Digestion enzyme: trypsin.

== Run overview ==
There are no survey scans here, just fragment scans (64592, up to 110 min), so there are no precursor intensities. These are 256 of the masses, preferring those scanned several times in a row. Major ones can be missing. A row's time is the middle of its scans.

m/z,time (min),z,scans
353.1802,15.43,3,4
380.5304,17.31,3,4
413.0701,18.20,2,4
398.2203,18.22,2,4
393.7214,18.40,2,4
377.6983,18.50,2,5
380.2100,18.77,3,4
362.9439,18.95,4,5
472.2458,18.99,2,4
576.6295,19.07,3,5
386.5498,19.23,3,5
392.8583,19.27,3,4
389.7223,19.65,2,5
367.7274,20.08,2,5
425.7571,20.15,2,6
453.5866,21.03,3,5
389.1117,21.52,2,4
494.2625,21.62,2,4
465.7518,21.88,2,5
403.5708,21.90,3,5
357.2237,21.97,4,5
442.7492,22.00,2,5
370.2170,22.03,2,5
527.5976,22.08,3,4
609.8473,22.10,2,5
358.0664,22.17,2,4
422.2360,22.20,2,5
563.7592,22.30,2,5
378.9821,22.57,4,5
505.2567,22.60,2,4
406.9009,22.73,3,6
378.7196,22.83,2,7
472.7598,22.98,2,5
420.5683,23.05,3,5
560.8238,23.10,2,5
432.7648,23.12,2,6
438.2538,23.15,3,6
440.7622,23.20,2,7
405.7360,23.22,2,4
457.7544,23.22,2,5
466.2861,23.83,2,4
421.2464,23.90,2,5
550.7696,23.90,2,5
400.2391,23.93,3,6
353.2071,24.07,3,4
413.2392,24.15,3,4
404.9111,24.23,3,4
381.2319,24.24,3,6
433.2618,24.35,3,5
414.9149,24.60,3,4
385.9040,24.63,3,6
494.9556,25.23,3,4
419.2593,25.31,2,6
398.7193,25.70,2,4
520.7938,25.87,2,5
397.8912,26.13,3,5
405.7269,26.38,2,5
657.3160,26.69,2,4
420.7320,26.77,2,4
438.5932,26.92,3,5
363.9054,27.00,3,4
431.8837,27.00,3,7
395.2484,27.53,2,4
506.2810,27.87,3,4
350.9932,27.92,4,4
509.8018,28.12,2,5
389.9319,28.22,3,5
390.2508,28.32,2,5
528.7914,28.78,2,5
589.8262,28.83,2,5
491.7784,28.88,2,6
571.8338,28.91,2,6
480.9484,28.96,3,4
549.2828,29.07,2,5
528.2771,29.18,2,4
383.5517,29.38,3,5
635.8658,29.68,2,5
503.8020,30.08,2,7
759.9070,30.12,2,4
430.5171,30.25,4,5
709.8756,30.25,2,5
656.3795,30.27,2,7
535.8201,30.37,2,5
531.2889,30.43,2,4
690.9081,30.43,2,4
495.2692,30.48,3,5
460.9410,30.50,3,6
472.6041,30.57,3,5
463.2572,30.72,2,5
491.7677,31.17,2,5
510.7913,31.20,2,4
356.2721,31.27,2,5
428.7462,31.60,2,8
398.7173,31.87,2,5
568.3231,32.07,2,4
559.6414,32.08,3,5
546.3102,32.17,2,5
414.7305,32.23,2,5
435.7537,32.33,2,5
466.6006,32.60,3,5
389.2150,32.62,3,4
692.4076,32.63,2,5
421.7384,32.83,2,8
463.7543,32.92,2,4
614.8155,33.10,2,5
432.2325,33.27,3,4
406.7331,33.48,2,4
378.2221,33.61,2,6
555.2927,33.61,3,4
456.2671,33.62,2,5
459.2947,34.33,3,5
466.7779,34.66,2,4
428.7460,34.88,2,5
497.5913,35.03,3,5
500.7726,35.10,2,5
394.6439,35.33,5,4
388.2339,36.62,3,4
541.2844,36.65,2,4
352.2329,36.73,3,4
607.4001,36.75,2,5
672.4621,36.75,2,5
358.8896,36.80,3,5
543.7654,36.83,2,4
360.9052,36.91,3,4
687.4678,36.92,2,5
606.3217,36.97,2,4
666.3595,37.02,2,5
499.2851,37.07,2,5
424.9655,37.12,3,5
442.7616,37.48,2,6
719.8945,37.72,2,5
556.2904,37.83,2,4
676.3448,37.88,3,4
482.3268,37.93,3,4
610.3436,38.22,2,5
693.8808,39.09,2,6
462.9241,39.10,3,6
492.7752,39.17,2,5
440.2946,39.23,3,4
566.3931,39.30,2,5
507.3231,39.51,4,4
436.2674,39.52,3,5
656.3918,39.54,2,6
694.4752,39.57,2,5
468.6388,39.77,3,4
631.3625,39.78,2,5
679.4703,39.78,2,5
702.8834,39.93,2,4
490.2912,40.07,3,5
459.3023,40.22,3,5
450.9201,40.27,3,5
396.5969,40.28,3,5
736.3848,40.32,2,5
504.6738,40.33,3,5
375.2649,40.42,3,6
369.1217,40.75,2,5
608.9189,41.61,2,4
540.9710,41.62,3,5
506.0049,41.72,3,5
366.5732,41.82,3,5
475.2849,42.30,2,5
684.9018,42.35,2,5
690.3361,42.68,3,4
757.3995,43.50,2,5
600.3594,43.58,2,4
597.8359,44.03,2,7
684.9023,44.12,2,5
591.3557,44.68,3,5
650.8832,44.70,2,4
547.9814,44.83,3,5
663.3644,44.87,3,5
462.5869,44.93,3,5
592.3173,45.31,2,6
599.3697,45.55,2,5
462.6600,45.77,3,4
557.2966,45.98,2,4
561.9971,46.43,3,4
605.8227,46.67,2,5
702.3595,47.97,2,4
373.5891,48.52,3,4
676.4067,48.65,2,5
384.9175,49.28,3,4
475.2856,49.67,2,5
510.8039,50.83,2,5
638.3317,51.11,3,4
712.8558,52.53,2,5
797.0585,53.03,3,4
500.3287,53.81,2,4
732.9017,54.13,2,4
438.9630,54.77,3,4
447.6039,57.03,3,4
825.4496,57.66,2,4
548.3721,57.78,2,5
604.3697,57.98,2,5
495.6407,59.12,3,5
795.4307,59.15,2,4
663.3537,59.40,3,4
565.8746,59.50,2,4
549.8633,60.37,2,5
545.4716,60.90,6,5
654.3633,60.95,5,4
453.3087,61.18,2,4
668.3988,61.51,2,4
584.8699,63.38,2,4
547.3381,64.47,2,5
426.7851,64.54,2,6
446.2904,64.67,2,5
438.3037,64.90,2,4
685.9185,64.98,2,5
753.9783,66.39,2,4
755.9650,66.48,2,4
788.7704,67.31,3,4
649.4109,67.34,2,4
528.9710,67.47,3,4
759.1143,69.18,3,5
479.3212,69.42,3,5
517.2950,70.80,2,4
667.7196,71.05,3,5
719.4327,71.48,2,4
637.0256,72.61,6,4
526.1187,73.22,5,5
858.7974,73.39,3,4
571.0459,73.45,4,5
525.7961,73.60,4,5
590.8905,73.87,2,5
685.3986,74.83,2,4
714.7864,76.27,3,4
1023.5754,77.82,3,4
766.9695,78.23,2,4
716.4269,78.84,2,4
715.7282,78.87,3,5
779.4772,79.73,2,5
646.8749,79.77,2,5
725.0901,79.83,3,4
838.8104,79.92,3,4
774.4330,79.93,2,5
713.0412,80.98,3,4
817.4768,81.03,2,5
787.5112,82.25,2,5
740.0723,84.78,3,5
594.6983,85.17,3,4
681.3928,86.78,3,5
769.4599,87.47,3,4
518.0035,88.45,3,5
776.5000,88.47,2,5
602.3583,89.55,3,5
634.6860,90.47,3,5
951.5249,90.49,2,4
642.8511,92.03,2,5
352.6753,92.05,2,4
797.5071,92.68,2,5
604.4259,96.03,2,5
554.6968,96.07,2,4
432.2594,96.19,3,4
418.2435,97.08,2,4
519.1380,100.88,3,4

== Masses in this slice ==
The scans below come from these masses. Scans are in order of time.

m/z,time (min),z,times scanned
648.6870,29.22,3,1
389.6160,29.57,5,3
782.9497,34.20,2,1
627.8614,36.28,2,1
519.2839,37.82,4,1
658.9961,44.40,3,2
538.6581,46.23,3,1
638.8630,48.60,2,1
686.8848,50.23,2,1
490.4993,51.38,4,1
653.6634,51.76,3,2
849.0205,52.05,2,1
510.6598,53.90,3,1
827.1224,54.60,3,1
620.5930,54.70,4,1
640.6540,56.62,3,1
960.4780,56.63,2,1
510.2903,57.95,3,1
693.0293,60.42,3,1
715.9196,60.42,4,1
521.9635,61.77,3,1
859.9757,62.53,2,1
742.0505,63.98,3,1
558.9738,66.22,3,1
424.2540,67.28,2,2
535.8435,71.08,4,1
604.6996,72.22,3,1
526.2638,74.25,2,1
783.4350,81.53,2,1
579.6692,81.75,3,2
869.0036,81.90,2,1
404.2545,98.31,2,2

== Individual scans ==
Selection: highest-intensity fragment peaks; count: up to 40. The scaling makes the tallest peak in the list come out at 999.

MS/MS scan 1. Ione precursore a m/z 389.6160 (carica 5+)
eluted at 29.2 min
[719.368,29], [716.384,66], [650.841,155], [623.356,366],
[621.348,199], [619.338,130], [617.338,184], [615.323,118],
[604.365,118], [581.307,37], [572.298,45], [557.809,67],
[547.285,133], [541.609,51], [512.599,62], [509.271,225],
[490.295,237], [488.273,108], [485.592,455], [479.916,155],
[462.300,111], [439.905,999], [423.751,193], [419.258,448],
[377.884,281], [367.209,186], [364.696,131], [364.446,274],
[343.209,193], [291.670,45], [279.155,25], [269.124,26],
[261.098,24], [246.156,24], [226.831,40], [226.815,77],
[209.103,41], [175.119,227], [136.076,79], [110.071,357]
Suggested sequence: [+304.2071]-NAHADREIAYRPAR
Estimated confidence: 0.99
Marked peaks: y(1) 175.119, y(2) 246.156, y(3) 343.209, y(6) 2+ 367.209, y(7) 2+ 423.751, y(8) 2+ 488.273, y(9) 3+ 377.884, y(11) 3+ 439.905, y(12) 3+ 485.592, y(13) 3+ 509.271, b(1) 419.258, b(2) 490.295, y(6)-NH3 716.384, y(9)-NH3 2+ 557.809, y(10)-NH3 2+ 615.323, y(11)-NH3 2+ 650.841, y(12)-NH3 2+ 719.368, a(2) 462.300, AH internal 209.103, immonium H 110.071, immonium Y 136.076

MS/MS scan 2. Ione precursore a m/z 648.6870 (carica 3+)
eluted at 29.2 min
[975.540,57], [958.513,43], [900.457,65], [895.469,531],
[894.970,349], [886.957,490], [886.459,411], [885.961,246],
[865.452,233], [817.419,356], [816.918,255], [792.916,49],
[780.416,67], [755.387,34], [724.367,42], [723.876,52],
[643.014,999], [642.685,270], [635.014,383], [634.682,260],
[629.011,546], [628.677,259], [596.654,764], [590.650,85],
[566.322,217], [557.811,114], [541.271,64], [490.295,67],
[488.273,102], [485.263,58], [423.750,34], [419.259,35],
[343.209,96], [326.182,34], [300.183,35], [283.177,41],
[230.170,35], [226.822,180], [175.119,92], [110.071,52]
Same neutral mass as scan 1, in a different charge state and at about the same time. Recurring here: that scan's b(1), b(2), y(1), y(3), y(7) 2+ and y(8) 2+.
Suggested sequence: [+304.2071]-NAHADREIAYRPAR
Estimated confidence: 0.99
Marked peaks: y(1) 175.119, y(3) 343.209, y(7) 2+ 423.750, y(8) 975.540, y(8) 2+ 488.273, y(9) 2+ 566.322, b(1) 419.259, b(2) 490.295, b(6) 2+ 485.263, y(3)-NH3 326.182, y(8)-NH3 958.513, y(9)-NH3 2+ 557.811, b(7)-NH3 2+ 541.271, b(11)-NH3 2+ 792.916, precursor-H2O 3+ 642.685, precursor-NH3 3+ 643.014, immonium H 110.071

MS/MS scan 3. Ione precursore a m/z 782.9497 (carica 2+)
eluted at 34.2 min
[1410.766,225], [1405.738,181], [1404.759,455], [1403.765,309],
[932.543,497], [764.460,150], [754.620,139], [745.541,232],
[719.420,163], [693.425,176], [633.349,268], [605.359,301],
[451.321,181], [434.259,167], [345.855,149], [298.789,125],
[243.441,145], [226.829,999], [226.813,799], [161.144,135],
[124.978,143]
Suggested sequence: [+304.2071]-EQAPAANQK[+304.2071]
Estimated confidence: 0.99
Marked peaks: y(1) 451.321, y(3) 693.425, y(4) 764.460, y(6) 932.543, b(1) 434.259, b(3) 633.349, a(3) 605.359

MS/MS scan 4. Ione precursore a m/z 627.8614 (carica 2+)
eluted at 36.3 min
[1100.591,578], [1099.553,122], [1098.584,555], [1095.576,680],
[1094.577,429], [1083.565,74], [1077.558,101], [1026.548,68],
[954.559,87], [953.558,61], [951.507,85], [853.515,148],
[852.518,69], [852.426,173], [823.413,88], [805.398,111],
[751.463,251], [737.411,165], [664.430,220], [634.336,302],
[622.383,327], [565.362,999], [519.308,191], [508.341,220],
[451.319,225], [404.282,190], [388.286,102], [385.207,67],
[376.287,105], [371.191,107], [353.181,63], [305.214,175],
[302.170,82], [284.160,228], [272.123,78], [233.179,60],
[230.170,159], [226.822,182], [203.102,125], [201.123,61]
Suggested sequence: TTVTTSVGGK[+304.2071]
Estimated confidence: 0.99
Marked peaks: y(1) 451.319, y(2) 508.341, y(3) 565.362, y(4) 664.430, y(5) 751.463, y(7) 953.558, b(2) 203.102, b(3) 302.170, b(3)-H2O 284.160, b(4)-H2O 385.207, tag ion 305.214

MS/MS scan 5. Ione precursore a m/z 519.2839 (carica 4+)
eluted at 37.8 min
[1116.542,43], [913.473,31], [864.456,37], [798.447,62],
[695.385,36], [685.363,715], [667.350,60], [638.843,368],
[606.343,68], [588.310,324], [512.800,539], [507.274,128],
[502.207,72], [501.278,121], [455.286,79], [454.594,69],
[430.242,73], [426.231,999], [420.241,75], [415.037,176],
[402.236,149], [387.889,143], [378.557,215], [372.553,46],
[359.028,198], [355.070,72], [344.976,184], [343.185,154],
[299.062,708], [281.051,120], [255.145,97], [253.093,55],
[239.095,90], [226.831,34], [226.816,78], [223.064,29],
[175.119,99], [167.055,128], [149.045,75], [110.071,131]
Suggested sequence: [+304.2071]-DGK[+304.2071]DHDIPSASAPR
Estimated confidence: 0.99
Marked peaks: y(1) 175.119, y(4) 430.242, y(5) 501.278, y(6) 588.310, y(7) 685.363, y(7) 2+ 343.185, y(8) 798.447, y(9) 913.473, b(1) 420.241, b(3) 2+ 455.286, b(4) 2+ 512.800, b(5) 3+ 387.889, b(6) 2+ 638.843, b(6) 3+ 426.231, b(7) 2+ 695.385, y(2)-NH3 255.145, y(7)-H2O 667.350, DH internal 253.093, immonium H 110.071

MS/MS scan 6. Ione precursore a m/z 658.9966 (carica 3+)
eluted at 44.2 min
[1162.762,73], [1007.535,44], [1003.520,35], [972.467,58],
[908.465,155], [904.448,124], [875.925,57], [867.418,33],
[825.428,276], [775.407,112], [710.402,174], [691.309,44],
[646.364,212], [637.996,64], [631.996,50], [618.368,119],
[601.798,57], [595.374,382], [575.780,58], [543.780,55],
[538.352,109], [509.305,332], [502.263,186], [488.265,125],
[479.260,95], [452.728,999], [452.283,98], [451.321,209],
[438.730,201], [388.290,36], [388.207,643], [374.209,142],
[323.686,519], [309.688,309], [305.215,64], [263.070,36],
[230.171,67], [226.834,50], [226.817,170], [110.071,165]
Suggested sequence: [+304.2071]-FGHEEVM[+15.9949]DDGSK[+304.2071]
Estimated confidence: 0.99
Marked peaks: y(1) 451.321, y(2) 538.352, y(3) 595.374, y(4) 710.402, y(5) 825.428, y(6) 972.467, b(1) 452.283, b(2) 509.305, b(3) 646.364, b(3) 2+ 323.686, b(4) 775.407, b(4) 2+ 388.207, b(5) 904.448, b(5) 2+ 452.728, b(6) 1003.520, b(6) 2+ 502.263, b(7) 2+ 575.780, y(6)-CH4SO 908.465, y(7)-CH4SO 1007.535, a(3) 618.368, M[+15.9949]D internal 263.070, immonium H 110.071, tag ion 305.215

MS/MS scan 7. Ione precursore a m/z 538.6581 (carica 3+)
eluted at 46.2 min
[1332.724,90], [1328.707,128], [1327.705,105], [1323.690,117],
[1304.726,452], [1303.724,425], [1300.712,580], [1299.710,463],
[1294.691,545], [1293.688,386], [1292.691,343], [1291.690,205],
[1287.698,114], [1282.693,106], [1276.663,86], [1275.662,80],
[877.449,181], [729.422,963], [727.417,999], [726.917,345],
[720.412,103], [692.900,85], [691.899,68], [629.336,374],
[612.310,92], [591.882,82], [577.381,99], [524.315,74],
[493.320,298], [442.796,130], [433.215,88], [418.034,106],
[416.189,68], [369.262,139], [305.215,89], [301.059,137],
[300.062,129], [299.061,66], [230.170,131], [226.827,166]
Suggested sequence: [+304.2071]-K[+304.2071]FTPVGSNR
Estimated confidence: 0.90
Marked peaks: y(4) 433.215, y(6) 629.336, y(8) 877.449, b(1) 2+ 369.262, b(2) 2+ 442.796, b(3) 2+ 493.320, y(4)-NH3 416.189, y(6)-NH3 612.310, tag ion 305.215

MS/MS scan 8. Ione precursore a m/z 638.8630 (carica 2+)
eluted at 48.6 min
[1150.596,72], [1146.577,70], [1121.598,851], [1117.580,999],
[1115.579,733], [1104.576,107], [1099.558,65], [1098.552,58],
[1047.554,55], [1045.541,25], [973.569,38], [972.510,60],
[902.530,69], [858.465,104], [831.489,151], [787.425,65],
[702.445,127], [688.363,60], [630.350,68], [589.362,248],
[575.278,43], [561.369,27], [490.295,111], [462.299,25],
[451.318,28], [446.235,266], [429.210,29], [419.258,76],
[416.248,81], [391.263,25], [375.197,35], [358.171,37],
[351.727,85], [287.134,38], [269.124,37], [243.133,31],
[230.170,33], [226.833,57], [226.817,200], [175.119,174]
Suggested sequence: [+304.2071]-NAVIEAAER
Estimated confidence: 0.99
Marked peaks: y(1) 175.119, y(3) 375.197, y(4) 446.235, y(5) 575.278, y(6) 688.363, y(7) 787.425, y(8) 858.465, b(1) 419.258, b(2) 490.295, b(3) 589.362, b(4) 702.445, b(5) 831.489, b(6) 902.530, b(7) 973.569, y(2)-NH3 287.134, y(3)-NH3 358.171, y(4)-NH3 429.210, a(1) 391.263, a(2) 462.299, a(3) 561.369, precursor-NH3 2+ 630.350

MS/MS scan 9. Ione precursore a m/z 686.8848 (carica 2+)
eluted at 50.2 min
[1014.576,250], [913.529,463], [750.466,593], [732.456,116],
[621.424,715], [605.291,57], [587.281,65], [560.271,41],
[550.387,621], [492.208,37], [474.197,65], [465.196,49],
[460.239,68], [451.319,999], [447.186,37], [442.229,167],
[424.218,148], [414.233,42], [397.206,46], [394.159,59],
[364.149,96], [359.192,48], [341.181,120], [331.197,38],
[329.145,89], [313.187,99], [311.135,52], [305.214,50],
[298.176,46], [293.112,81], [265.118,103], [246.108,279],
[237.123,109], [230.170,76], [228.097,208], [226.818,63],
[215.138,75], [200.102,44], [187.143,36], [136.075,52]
Suggested sequence: SGTLTYEAVK[+304.2071]
Estimated confidence: 0.99
Marked peaks: y(1) 451.319, y(2) 550.387, y(3) 621.424, y(4) 750.466, y(5) 913.529, y(6) 1014.576, b(3) 246.108, b(4) 359.192, b(5) 460.239, y(4)-H2O 732.456, b(3)-H2O 228.097, b(4)-H2O 341.181, b(5)-H2O 442.229, b(6)-H2O 605.291, a(4) 331.197, TL-CO internal 187.143, TL internal 215.138, TY-CO internal 237.123, TY internal 265.118, YE internal 293.112, YEA internal 364.149, TYE internal 394.159, TYEA internal 465.196, immonium Y 136.075, tag ion 305.214

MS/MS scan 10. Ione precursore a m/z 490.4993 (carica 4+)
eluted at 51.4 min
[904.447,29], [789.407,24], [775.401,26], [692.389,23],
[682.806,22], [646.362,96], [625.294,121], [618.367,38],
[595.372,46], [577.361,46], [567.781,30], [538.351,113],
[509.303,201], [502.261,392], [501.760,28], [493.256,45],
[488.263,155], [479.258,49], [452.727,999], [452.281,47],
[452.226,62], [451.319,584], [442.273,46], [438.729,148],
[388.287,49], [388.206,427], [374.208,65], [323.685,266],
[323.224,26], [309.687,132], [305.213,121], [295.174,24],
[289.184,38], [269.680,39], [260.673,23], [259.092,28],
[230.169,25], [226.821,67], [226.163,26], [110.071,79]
Compared with scan 6, this peptide measures about 16.00 Da lighter. Recurring here: scan 6's b(4), b(4) 2+, b(5), b(5) 2+, b(6) 2+, y(1), y(2) and y(3). Shifted by that mass, divided by the ion's charge: scan 6's b(7) 2+ to 567.781.
Suggested sequence: [+304.2071]-FGHEEVMDDGSK[+304.2071]
Estimated confidence: 0.99
Marked peaks: y(1) 451.319, y(1) 2+ 226.163, y(2) 538.351, y(2) 2+ 269.680, y(3) 595.372, b(1) 452.281, b(2) 509.303, b(3) 646.362, b(3) 2+ 323.685, b(4) 775.401, b(4) 2+ 388.206, b(5) 904.447, b(5) 2+ 452.727, b(6) 2+ 502.261, b(7) 2+ 567.781, b(8) 2+ 625.294, b(9) 2+ 682.806, y(2)-H2O 2+ 260.673, y(3)-H2O 577.361, y(3)-H2O 2+ 289.184, y(4)-H2O 692.389, b(6)-H2O 2+ 493.256, a(3) 618.367, EE internal 259.092, immonium H 110.071, tag ion 305.213

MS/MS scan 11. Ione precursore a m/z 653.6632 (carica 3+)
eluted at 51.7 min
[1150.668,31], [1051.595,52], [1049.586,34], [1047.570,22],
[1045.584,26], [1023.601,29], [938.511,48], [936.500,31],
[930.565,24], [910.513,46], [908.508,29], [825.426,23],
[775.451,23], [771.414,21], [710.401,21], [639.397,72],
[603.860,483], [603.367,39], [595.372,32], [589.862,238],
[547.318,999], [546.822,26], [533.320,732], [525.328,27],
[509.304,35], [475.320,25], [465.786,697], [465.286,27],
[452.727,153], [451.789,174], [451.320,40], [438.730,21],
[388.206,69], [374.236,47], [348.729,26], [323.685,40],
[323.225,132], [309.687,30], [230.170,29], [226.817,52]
The same neutral mass as scan 10, in a different charge state and at about the same time. The peaks in common include scan 10's b(2), b(3) 2+, b(4) 2+, b(5) 2+, y(1) and y(3).
Suggested sequence: [+304.2071]-FGHEEVMDDGSK[+304.2071]
Estimated confidence: 0.90
Marked peaks: y(1) 451.320, y(3) 595.372, y(4) 710.401, y(5) 825.426, b(2) 509.304, b(3) 2+ 323.685, b(4) 2+ 388.206, b(5) 2+ 452.727

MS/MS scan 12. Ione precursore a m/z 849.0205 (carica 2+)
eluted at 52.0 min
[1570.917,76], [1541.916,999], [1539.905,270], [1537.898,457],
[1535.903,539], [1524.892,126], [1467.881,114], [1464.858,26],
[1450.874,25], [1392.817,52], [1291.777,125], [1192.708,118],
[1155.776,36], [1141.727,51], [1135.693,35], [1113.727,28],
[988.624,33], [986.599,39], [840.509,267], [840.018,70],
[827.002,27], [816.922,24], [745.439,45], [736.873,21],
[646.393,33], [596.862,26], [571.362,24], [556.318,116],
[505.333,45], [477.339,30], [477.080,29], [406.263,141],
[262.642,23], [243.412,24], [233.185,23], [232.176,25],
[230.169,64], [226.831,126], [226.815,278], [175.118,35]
Suggested sequence: [+304.2071]-TVGFK[+304.2071]PAGGVR
Estimated confidence: 0.99
Marked peaks: y(1) 175.118, y(6) 556.318, y(7) 988.624, y(8) 1135.693, y(9) 1192.708, y(9) 2+ 596.862, y(10) 1291.777, y(10) 2+ 646.393, b(1) 406.263, b(2) 505.333, b(5) 1141.727, b(5) 2+ 571.362, a(2) 477.339, a(5) 1113.727, precursor-H2O 2+ 840.018, precursor-NH3 2+ 840.509

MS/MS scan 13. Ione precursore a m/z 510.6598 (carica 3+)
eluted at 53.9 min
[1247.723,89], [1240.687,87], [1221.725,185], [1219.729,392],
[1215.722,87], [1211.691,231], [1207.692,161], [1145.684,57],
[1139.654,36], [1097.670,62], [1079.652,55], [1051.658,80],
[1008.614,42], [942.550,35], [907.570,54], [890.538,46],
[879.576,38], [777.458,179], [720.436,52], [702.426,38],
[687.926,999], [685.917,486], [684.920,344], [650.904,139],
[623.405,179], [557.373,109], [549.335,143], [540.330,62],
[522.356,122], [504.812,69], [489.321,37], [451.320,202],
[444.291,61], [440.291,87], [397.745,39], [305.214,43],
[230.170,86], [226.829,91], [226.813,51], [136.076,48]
Suggested sequence: [+304.2071]-RIYGITAK[+304.2071]
Estimated confidence: 0.99
Marked peaks: y(1) 451.320, y(2) 522.356, y(3) 623.405, b(4) 2+ 397.745, b(5) 907.570, b(6) 1008.614, b(6) 2+ 504.812, b(7) 1079.652, b(7) 2+ 540.330, b(2)-NH3 557.373, b(3)-NH3 720.436, b(4)-NH3 777.458, b(5)-NH3 890.538, a(5) 879.576, a(7) 1051.658, immonium Y 136.076, tag ion 305.214

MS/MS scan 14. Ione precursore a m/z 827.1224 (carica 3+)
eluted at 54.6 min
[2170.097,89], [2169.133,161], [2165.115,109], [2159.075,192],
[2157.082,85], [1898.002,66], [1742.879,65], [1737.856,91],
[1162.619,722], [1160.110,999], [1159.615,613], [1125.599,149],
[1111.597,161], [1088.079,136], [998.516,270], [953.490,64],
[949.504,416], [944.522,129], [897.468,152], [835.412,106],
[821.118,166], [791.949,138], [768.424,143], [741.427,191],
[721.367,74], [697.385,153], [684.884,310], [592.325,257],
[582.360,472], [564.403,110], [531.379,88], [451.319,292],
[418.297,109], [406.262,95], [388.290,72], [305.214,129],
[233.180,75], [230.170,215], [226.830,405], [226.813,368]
Suggested sequence: [+304.2071]-TADENTK[+304.2071]LTEADMK[+304.2071]
Estimated confidence: 0.99
Marked peaks: y(1) 451.319, y(2) 582.360, y(3) 697.385, y(4) 768.424, y(5) 897.468, y(6) 998.516, y(7) 1111.597, y(11) 2+ 944.522, b(1) 406.262, b(3) 592.325, b(4) 721.367, b(5) 835.412, b(7) 2+ 684.884, b(8) 2+ 741.427, b(9) 2+ 791.949, b(12) 1898.002, b(12) 2+ 949.504, precursor-H2O 3+ 821.118, tag ion 305.214

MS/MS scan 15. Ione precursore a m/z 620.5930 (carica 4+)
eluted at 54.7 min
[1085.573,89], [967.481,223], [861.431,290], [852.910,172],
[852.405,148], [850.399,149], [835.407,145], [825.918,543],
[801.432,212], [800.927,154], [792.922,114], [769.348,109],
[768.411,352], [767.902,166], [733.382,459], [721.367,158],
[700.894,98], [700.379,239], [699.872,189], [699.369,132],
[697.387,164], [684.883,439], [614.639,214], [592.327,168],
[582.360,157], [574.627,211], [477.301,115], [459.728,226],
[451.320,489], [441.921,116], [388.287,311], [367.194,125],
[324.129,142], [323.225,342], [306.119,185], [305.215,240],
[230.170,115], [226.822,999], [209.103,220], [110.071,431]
The same neutral mass as scan 14, at another charge and at about the same time. The peaks in common include scan 14's b(3), b(4), b(5), b(7) 2+, y(1), y(2) and y(3).
Suggested sequence: [+304.2071]-TADENTK[+304.2071]LTEADMK[+304.2071]
Estimated confidence: 0.99
Marked peaks: y(1) 451.320, y(2) 582.360, y(3) 697.387, b(2) 477.301, b(3) 592.327, b(4) 721.367, b(5) 835.407, b(7) 2+ 684.883, tag ion 305.215

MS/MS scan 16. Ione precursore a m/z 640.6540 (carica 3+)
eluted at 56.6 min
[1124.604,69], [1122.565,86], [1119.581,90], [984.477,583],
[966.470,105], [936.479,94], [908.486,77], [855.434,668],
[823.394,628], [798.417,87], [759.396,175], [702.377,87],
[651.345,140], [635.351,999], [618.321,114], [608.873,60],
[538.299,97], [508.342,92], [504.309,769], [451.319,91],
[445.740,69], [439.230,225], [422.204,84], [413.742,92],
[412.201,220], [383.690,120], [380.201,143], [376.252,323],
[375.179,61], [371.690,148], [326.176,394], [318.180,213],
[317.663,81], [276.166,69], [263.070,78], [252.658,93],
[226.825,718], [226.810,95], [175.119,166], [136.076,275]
Suggested sequence: [+304.2071]-AQM[+15.9949]DGLEGYPVYTR
Estimated confidence: 0.99
Marked peaks: y(1) 175.119, y(2) 276.166, y(3) 439.230, y(4) 538.299, y(5) 635.351, y(5) 2+ 318.180, y(6) 798.417, y(7) 855.434, y(8) 984.477, b(1) 376.252, b(2) 504.309, b(3) 651.345, b(5) 823.394, b(6) 936.479, y(3)-NH3 422.204, y(5)-NH3 618.321, y(8)-H2O 966.470, b(4)-CH4SO 702.377, b(5)-CH4SO 759.396, a(6) 908.486, M[+15.9949]D internal 263.070, immonium Y 136.076

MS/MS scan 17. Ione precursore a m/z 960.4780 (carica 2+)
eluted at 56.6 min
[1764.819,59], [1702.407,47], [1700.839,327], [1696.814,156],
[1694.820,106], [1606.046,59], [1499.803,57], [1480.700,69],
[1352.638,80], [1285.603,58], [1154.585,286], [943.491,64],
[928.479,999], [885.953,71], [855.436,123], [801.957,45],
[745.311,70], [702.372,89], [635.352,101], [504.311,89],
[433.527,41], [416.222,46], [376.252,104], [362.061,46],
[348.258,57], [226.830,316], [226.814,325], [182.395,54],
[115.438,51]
The same neutral mass as scan 16, in a different charge state and at about the same time. The peaks in common include that scan's b(1), b(2), y(5) and y(7).
Suggested sequence: [+304.2071]-AQM[+15.9949]DGLEGYPVYTR
Estimated confidence: 0.90
Marked peaks: y(5) 635.352, y(7) 855.436, y(10) 1154.585, b(1) 376.252, b(2) 504.311, b(9) 1285.603, y(13)-CH4SO 1480.700, b(4)-CH4SO 702.372, a(1) 348.258, precursor-CH4SO 2+ 928.479

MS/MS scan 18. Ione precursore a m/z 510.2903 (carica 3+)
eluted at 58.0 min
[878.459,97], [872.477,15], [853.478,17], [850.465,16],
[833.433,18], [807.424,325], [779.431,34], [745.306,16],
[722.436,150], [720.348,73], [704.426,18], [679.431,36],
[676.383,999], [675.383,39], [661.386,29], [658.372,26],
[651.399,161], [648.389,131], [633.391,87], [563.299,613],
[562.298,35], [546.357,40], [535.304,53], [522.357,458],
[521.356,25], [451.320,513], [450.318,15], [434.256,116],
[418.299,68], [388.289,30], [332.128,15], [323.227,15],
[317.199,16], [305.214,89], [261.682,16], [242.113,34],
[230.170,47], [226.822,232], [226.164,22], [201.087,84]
Suggested sequence: [+304.2071]-EELMAEAK[+304.2071]
Estimated confidence: 0.99
Marked peaks: y(1) 451.320, y(1) 2+ 226.164, y(2) 522.357, y(2) 2+ 261.682, y(3) 651.399, y(4) 722.436, y(5) 853.478, b(1) 434.256, b(2) 563.299, b(3) 676.383, b(4) 807.424, b(5) 878.459, y(3)-H2O 633.391, y(3)-H2O 2+ 317.199, y(4)-H2O 704.426, b(3)-H2O 658.372, a(2) 535.304, a(3) 648.389, a(4) 779.431, a(5) 850.465, AE internal 201.087, MAE internal 332.128, tag ion 305.214

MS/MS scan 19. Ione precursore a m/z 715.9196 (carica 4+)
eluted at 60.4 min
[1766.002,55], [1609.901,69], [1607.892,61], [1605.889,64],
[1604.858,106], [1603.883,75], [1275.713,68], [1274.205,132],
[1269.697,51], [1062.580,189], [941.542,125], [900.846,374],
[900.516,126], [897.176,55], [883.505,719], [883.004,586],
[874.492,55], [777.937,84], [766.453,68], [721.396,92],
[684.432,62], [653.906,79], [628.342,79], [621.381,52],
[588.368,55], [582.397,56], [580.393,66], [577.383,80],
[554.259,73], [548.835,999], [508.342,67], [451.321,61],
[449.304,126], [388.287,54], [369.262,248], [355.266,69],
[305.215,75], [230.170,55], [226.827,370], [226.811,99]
Suggested sequence: [+304.2071]-K[+304.2071]PFDPLIQASRPHAGEGK[+304.2071]
Estimated confidence: 0.90
Marked peaks: y(1) 451.321, y(2) 508.342, y(11) 2+ 721.396, y(12) 2+ 777.937, y(14) 2+ 883.004, y(17) 2+ 1062.580, b(1) 2+ 369.262, b(4) 2+ 548.835, b(6) 2+ 653.906, b(11) 3+ 621.381, y(14)-NH3 2+ 874.492, tag ion 305.215, y(14) 2+ M+1 883.505

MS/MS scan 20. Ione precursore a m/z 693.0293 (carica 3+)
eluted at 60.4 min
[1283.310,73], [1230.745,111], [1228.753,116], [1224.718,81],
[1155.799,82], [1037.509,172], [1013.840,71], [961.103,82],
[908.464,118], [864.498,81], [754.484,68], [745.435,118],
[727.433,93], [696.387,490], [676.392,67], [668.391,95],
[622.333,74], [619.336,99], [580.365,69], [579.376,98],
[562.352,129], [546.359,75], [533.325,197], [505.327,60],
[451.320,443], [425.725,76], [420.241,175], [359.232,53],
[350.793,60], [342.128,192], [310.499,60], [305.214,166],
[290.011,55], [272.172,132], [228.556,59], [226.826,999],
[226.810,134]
Suggested sequence: [+304.2071]-DLYPDEISGGM[+15.9949]QK[+304.2071]
Estimated confidence: 0.99
Marked peaks: y(1) 451.320, y(2) 579.376, b(1) 420.241, b(2) 533.325, b(3) 696.387, b(5) 908.464, b(6) 1037.509, y(2)-NH3 562.352, a(2) 505.327, a(3) 668.391, PDE internal 342.128, tag ion 305.214

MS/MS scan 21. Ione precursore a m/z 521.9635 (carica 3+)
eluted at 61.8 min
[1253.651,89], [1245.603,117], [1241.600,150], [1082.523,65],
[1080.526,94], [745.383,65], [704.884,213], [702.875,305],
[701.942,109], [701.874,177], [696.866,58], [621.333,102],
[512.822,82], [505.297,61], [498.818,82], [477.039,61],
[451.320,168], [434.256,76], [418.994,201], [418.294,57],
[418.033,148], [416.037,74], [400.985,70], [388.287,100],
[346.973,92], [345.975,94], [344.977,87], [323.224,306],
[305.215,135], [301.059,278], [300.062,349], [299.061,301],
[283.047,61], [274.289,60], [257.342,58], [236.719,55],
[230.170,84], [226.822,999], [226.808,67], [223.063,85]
Suggested sequence: no confident match

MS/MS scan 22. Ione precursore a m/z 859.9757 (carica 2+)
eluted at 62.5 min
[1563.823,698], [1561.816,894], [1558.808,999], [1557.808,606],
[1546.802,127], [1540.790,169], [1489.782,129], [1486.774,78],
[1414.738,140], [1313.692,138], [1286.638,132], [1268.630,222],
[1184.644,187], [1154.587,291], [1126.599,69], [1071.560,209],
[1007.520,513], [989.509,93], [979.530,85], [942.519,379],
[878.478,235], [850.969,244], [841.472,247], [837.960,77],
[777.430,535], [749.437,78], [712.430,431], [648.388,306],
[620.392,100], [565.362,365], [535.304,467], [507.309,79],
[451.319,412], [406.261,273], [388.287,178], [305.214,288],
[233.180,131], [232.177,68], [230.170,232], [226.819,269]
Suggested sequence: [+304.2071]-TELETEFNK[+304.2071]
Estimated confidence: 0.99
Marked peaks: y(1) 451.319, y(2) 565.362, y(3) 712.430, y(4) 841.472, y(5) 942.519, y(6) 1071.560, y(7) 1184.644, y(8) 1313.692, b(1) 406.261, b(2) 535.304, b(3) 648.388, b(4) 777.430, b(5) 878.478, b(6) 1007.520, b(7) 1154.587, b(8) 1268.630, b(6)-H2O 989.509, a(2) 507.309, a(3) 620.392, a(4) 749.437, a(6) 979.530, a(7) 1126.599, precursor-H2O 2+ 850.969, tag ion 305.214

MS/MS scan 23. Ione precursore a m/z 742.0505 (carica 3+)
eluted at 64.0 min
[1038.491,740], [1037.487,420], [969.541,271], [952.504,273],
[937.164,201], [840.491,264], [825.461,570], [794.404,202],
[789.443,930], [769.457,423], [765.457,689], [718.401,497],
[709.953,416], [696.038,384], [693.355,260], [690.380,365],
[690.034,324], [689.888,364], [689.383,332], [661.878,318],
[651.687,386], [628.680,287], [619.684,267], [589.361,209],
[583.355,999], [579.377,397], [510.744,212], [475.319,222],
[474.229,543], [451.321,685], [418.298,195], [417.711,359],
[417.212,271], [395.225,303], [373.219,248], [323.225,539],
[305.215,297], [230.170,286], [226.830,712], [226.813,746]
Suggested sequence: [+304.2071]-IGNEAYSSEEASVPLPTR
Estimated confidence: 0.99
Marked peaks: y(3) 373.219, y(5) 583.355, y(7) 769.457, y(8) 840.491, y(9) 969.541, b(1) 418.298, b(2) 475.319, b(3) 589.361, b(4) 718.401, b(5) 789.443, b(6) 952.504, tag ion 305.215

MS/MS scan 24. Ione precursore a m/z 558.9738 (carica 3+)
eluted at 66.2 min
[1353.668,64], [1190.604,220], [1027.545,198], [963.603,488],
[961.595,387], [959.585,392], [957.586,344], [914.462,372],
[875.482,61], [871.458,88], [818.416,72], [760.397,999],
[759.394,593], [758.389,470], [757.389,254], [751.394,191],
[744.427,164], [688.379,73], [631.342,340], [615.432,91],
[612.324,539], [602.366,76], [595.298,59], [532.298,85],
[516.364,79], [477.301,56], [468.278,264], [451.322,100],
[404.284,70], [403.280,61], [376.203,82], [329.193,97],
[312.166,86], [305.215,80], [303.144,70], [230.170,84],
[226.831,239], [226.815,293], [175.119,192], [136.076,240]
Suggested sequence: [+304.2071]-YYIYRPWGPR
Estimated confidence: 0.99
Marked peaks: y(1) 175.119, y(3) 329.193, y(5) 612.324, b(1) 468.278, b(2) 631.342, b(3) 744.427, b(5) 2+ 532.298, y(3)-NH3 312.166, y(5)-NH3 595.298, y(6)-NH3 751.394, y(6)-NH3 2+ 376.203, y(7)-NH3 914.462, y(8)-NH3 1027.545, y(9)-NH3 1190.604, immonium Y 136.076, tag ion 305.215

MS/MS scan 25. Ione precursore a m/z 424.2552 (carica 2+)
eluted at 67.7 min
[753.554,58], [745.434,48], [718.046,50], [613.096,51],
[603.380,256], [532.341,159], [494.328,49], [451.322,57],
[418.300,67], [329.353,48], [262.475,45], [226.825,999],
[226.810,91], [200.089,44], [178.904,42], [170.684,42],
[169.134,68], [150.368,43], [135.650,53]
Suggested sequence: no reliable match

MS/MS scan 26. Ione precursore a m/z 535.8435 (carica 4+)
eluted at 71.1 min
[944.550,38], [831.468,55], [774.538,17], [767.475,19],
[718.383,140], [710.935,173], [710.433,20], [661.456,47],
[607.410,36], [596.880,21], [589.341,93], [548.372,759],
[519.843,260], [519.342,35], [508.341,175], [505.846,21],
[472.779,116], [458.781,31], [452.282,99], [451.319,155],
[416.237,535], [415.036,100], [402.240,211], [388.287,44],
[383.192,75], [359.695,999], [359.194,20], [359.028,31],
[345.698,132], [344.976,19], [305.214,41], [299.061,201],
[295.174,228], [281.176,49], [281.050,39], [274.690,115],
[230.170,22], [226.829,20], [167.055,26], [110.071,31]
Suggested sequence: [+304.2071]-STLK[+304.2071]PGLDLVGK[+304.2071]
Estimated confidence: 0.99
Marked peaks: y(1) 451.319, y(2) 508.341, y(3) 607.410, b(4) 2+ 519.843, b(6) 2+ 596.880, b(8) 2+ 710.935, b(9) 2+ 767.475, tag ion 305.214
Another precursor seems to contribute: [+304.2071]-FHEILIPK[+304.2071] (3+, m/z 535.67): y(2) 548.372, b(2) 589.341, y(3) 661.456, b(3) 718.383, y(4) 774.538, b(4) 831.468, b(5) 944.550

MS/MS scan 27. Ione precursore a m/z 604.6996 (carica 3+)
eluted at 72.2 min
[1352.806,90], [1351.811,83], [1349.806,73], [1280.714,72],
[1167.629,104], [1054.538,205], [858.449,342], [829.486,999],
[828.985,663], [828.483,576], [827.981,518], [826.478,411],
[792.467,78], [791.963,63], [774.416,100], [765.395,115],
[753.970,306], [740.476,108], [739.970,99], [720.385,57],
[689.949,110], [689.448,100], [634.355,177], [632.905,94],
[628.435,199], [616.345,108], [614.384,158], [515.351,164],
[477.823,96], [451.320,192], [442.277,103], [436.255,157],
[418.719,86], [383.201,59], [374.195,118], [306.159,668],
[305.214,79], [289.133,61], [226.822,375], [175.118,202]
Suggested sequence: [+304.2071]-PILIGRPNVIEMR
Estimated confidence: 0.99
Marked peaks: y(1) 175.118, y(2) 306.159, y(7) 858.449, b(2) 515.351, b(3) 628.435, b(6) 2+ 477.823, b(9) 2+ 632.905, b(10) 2+ 689.448, b(11) 2+ 753.970, y(2)-NH3 289.133, y(9)-NH3 1054.538, y(10)-NH3 1167.629, y(11)-NH3 1280.714, tag ion 305.214, b(10) 2+ M+1 689.949

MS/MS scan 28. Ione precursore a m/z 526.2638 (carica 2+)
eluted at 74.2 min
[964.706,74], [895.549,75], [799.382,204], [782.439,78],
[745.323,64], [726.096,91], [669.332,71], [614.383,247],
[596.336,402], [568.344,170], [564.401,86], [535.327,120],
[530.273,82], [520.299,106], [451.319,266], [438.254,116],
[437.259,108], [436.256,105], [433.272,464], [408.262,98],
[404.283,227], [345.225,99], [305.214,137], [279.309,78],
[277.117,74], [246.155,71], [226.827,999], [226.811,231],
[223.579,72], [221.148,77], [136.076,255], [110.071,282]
Suggested sequence: not identified

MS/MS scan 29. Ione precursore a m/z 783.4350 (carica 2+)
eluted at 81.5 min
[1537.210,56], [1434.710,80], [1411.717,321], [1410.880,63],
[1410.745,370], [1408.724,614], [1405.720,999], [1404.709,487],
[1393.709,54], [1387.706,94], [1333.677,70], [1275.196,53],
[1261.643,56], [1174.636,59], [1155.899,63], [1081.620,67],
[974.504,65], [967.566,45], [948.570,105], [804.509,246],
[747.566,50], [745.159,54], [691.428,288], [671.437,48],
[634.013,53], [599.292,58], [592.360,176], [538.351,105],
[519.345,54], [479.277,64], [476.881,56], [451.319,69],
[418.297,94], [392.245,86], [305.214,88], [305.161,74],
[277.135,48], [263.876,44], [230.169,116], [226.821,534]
Suggested sequence: [+304.2071]-SSIVLYNYFR
Estimated confidence: 0.99
Marked peaks: y(4) 599.292, y(7) 974.504, b(1) 392.245, b(2) 479.277, b(3) 592.360, b(4) 691.428, b(5) 804.509, b(6) 967.566, b(7) 1081.620, y(2)-NH3 305.161, tag ion 305.214

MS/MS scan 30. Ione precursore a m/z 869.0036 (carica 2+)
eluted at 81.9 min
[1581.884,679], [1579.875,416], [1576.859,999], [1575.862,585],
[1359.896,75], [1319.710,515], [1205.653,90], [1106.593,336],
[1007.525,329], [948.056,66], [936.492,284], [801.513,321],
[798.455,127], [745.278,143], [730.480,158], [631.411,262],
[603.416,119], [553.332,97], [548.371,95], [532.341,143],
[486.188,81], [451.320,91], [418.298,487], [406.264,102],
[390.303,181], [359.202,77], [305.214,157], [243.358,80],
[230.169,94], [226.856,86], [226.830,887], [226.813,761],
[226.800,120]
Suggested sequence: [+304.2071]-INVVAPAYFVSPR
Estimated confidence: 0.99
Marked peaks: y(3) 359.202, y(8) 936.492, y(9) 1007.525, y(10) 1106.593, y(11) 1205.653, y(12) 1319.710, b(1) 418.298, b(2) 532.341, b(3) 631.411, b(4) 730.480, b(5) 801.513, a(1) 390.303, a(3) 603.416, tag ion 305.214

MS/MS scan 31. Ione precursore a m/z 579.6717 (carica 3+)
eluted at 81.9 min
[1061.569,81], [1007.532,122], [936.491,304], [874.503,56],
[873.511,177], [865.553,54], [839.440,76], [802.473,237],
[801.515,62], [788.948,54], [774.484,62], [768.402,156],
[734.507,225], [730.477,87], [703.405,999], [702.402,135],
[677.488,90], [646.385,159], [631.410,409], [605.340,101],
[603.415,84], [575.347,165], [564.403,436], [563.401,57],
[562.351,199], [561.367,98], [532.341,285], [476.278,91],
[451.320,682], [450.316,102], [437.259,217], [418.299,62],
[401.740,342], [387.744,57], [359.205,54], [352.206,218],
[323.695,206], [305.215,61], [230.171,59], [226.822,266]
The same neutral mass as scan 30, at another charge and at about the same time. The peaks in common include scan 30's b(1), b(2), b(3), b(4), b(5), y(3), y(8) and y(9).
Suggested sequence: [+304.2071]-INVVAPAYFVSPR
Estimated confidence: 0.99
Marked peaks: y(3) 359.205, y(5) 605.340, y(6) 768.402, y(7) 839.440, y(8) 936.491, y(9) 1007.532, b(1) 418.299, b(2) 532.341, b(3) 631.410, b(4) 730.477, b(5) 801.515, a(3) 603.415, tag ion 305.215
Another precursor seems to contribute: [+304.2071]-GNVAGVAMGLIK[+304.2071] (3+, m/z 580.02): y(1) 451.320, b(2) 476.278, y(2) 564.403, b(3) 575.347, b(4) 646.385, y(3) 677.488, b(5) 703.405, y(4) 734.507, b(6) 802.473, y(5) 865.553, b(7) 873.511, b(9) 1061.569

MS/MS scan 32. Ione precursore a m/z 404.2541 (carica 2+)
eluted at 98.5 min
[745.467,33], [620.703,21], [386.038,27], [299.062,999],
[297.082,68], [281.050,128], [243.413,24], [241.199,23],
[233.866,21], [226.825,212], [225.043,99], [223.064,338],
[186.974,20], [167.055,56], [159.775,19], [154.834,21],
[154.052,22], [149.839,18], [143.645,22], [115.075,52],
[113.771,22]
Suggested sequence: no peptide assigned

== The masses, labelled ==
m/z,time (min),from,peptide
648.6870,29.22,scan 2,[+304.2071]-NAHADREIAYRPAR
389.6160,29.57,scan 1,[+304.2071]-NAHADREIAYRPAR
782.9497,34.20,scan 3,[+304.2071]-EQAPAANQK[+304.2071]
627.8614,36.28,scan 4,TTVTTSVGGK[+304.2071]
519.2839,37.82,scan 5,[+304.2071]-DGK[+304.2071]DHDIPSASAPR
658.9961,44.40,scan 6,[+304.2071]-FGHEEVM[+15.9949]DDGSK[+304.2071]
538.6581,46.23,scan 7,[+304.2071]-K[+304.2071]FTPVGSNR
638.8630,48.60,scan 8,[+304.2071]-NAVIEAAER
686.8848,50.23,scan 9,SGTLTYEAVK[+304.2071]
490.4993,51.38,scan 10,[+304.2071]-FGHEEVMDDGSK[+304.2071]
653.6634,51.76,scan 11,[+304.2071]-FGHEEVMDDGSK[+304.2071]
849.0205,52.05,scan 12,[+304.2071]-TVGFK[+304.2071]PAGGVR
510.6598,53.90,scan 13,[+304.2071]-RIYGITAK[+304.2071]
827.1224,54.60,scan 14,[+304.2071]-TADENTK[+304.2071]LTEADMK[+304.2071]
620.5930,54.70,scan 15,[+304.2071]-TADENTK[+304.2071]LTEADMK[+304.2071]
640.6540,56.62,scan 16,[+304.2071]-AQM[+15.9949]DGLEGYPVYTR
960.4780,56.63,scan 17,[+304.2071]-AQM[+15.9949]DGLEGYPVYTR
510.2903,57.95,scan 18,[+304.2071]-EELMAEAK[+304.2071]
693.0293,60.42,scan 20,[+304.2071]-DLYPDEISGGM[+15.9949]QK[+304.2071]
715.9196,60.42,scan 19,[+304.2071]-K[+304.2071]PFDPLIQASRPHAGEGK[+304.2071]
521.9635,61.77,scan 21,unknown
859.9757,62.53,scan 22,[+304.2071]-TELETEFNK[+304.2071]
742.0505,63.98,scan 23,[+304.2071]-IGNEAYSSEEASVPLPTR
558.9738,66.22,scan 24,[+304.2071]-YYIYRPWGPR
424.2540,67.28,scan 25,unknown
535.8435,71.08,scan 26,[+304.2071]-STLK[+304.2071]PGLDLVGK[+304.2071]
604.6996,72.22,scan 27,[+304.2071]-PILIGRPNVIEMR
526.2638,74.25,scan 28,unknown
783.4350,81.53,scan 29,[+304.2071]-SSIVLYNYFR
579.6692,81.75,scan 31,[+304.2071]-INVVAPAYFVSPR
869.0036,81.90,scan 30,[+304.2071]-INVVAPAYFVSPR
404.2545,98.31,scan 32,unknown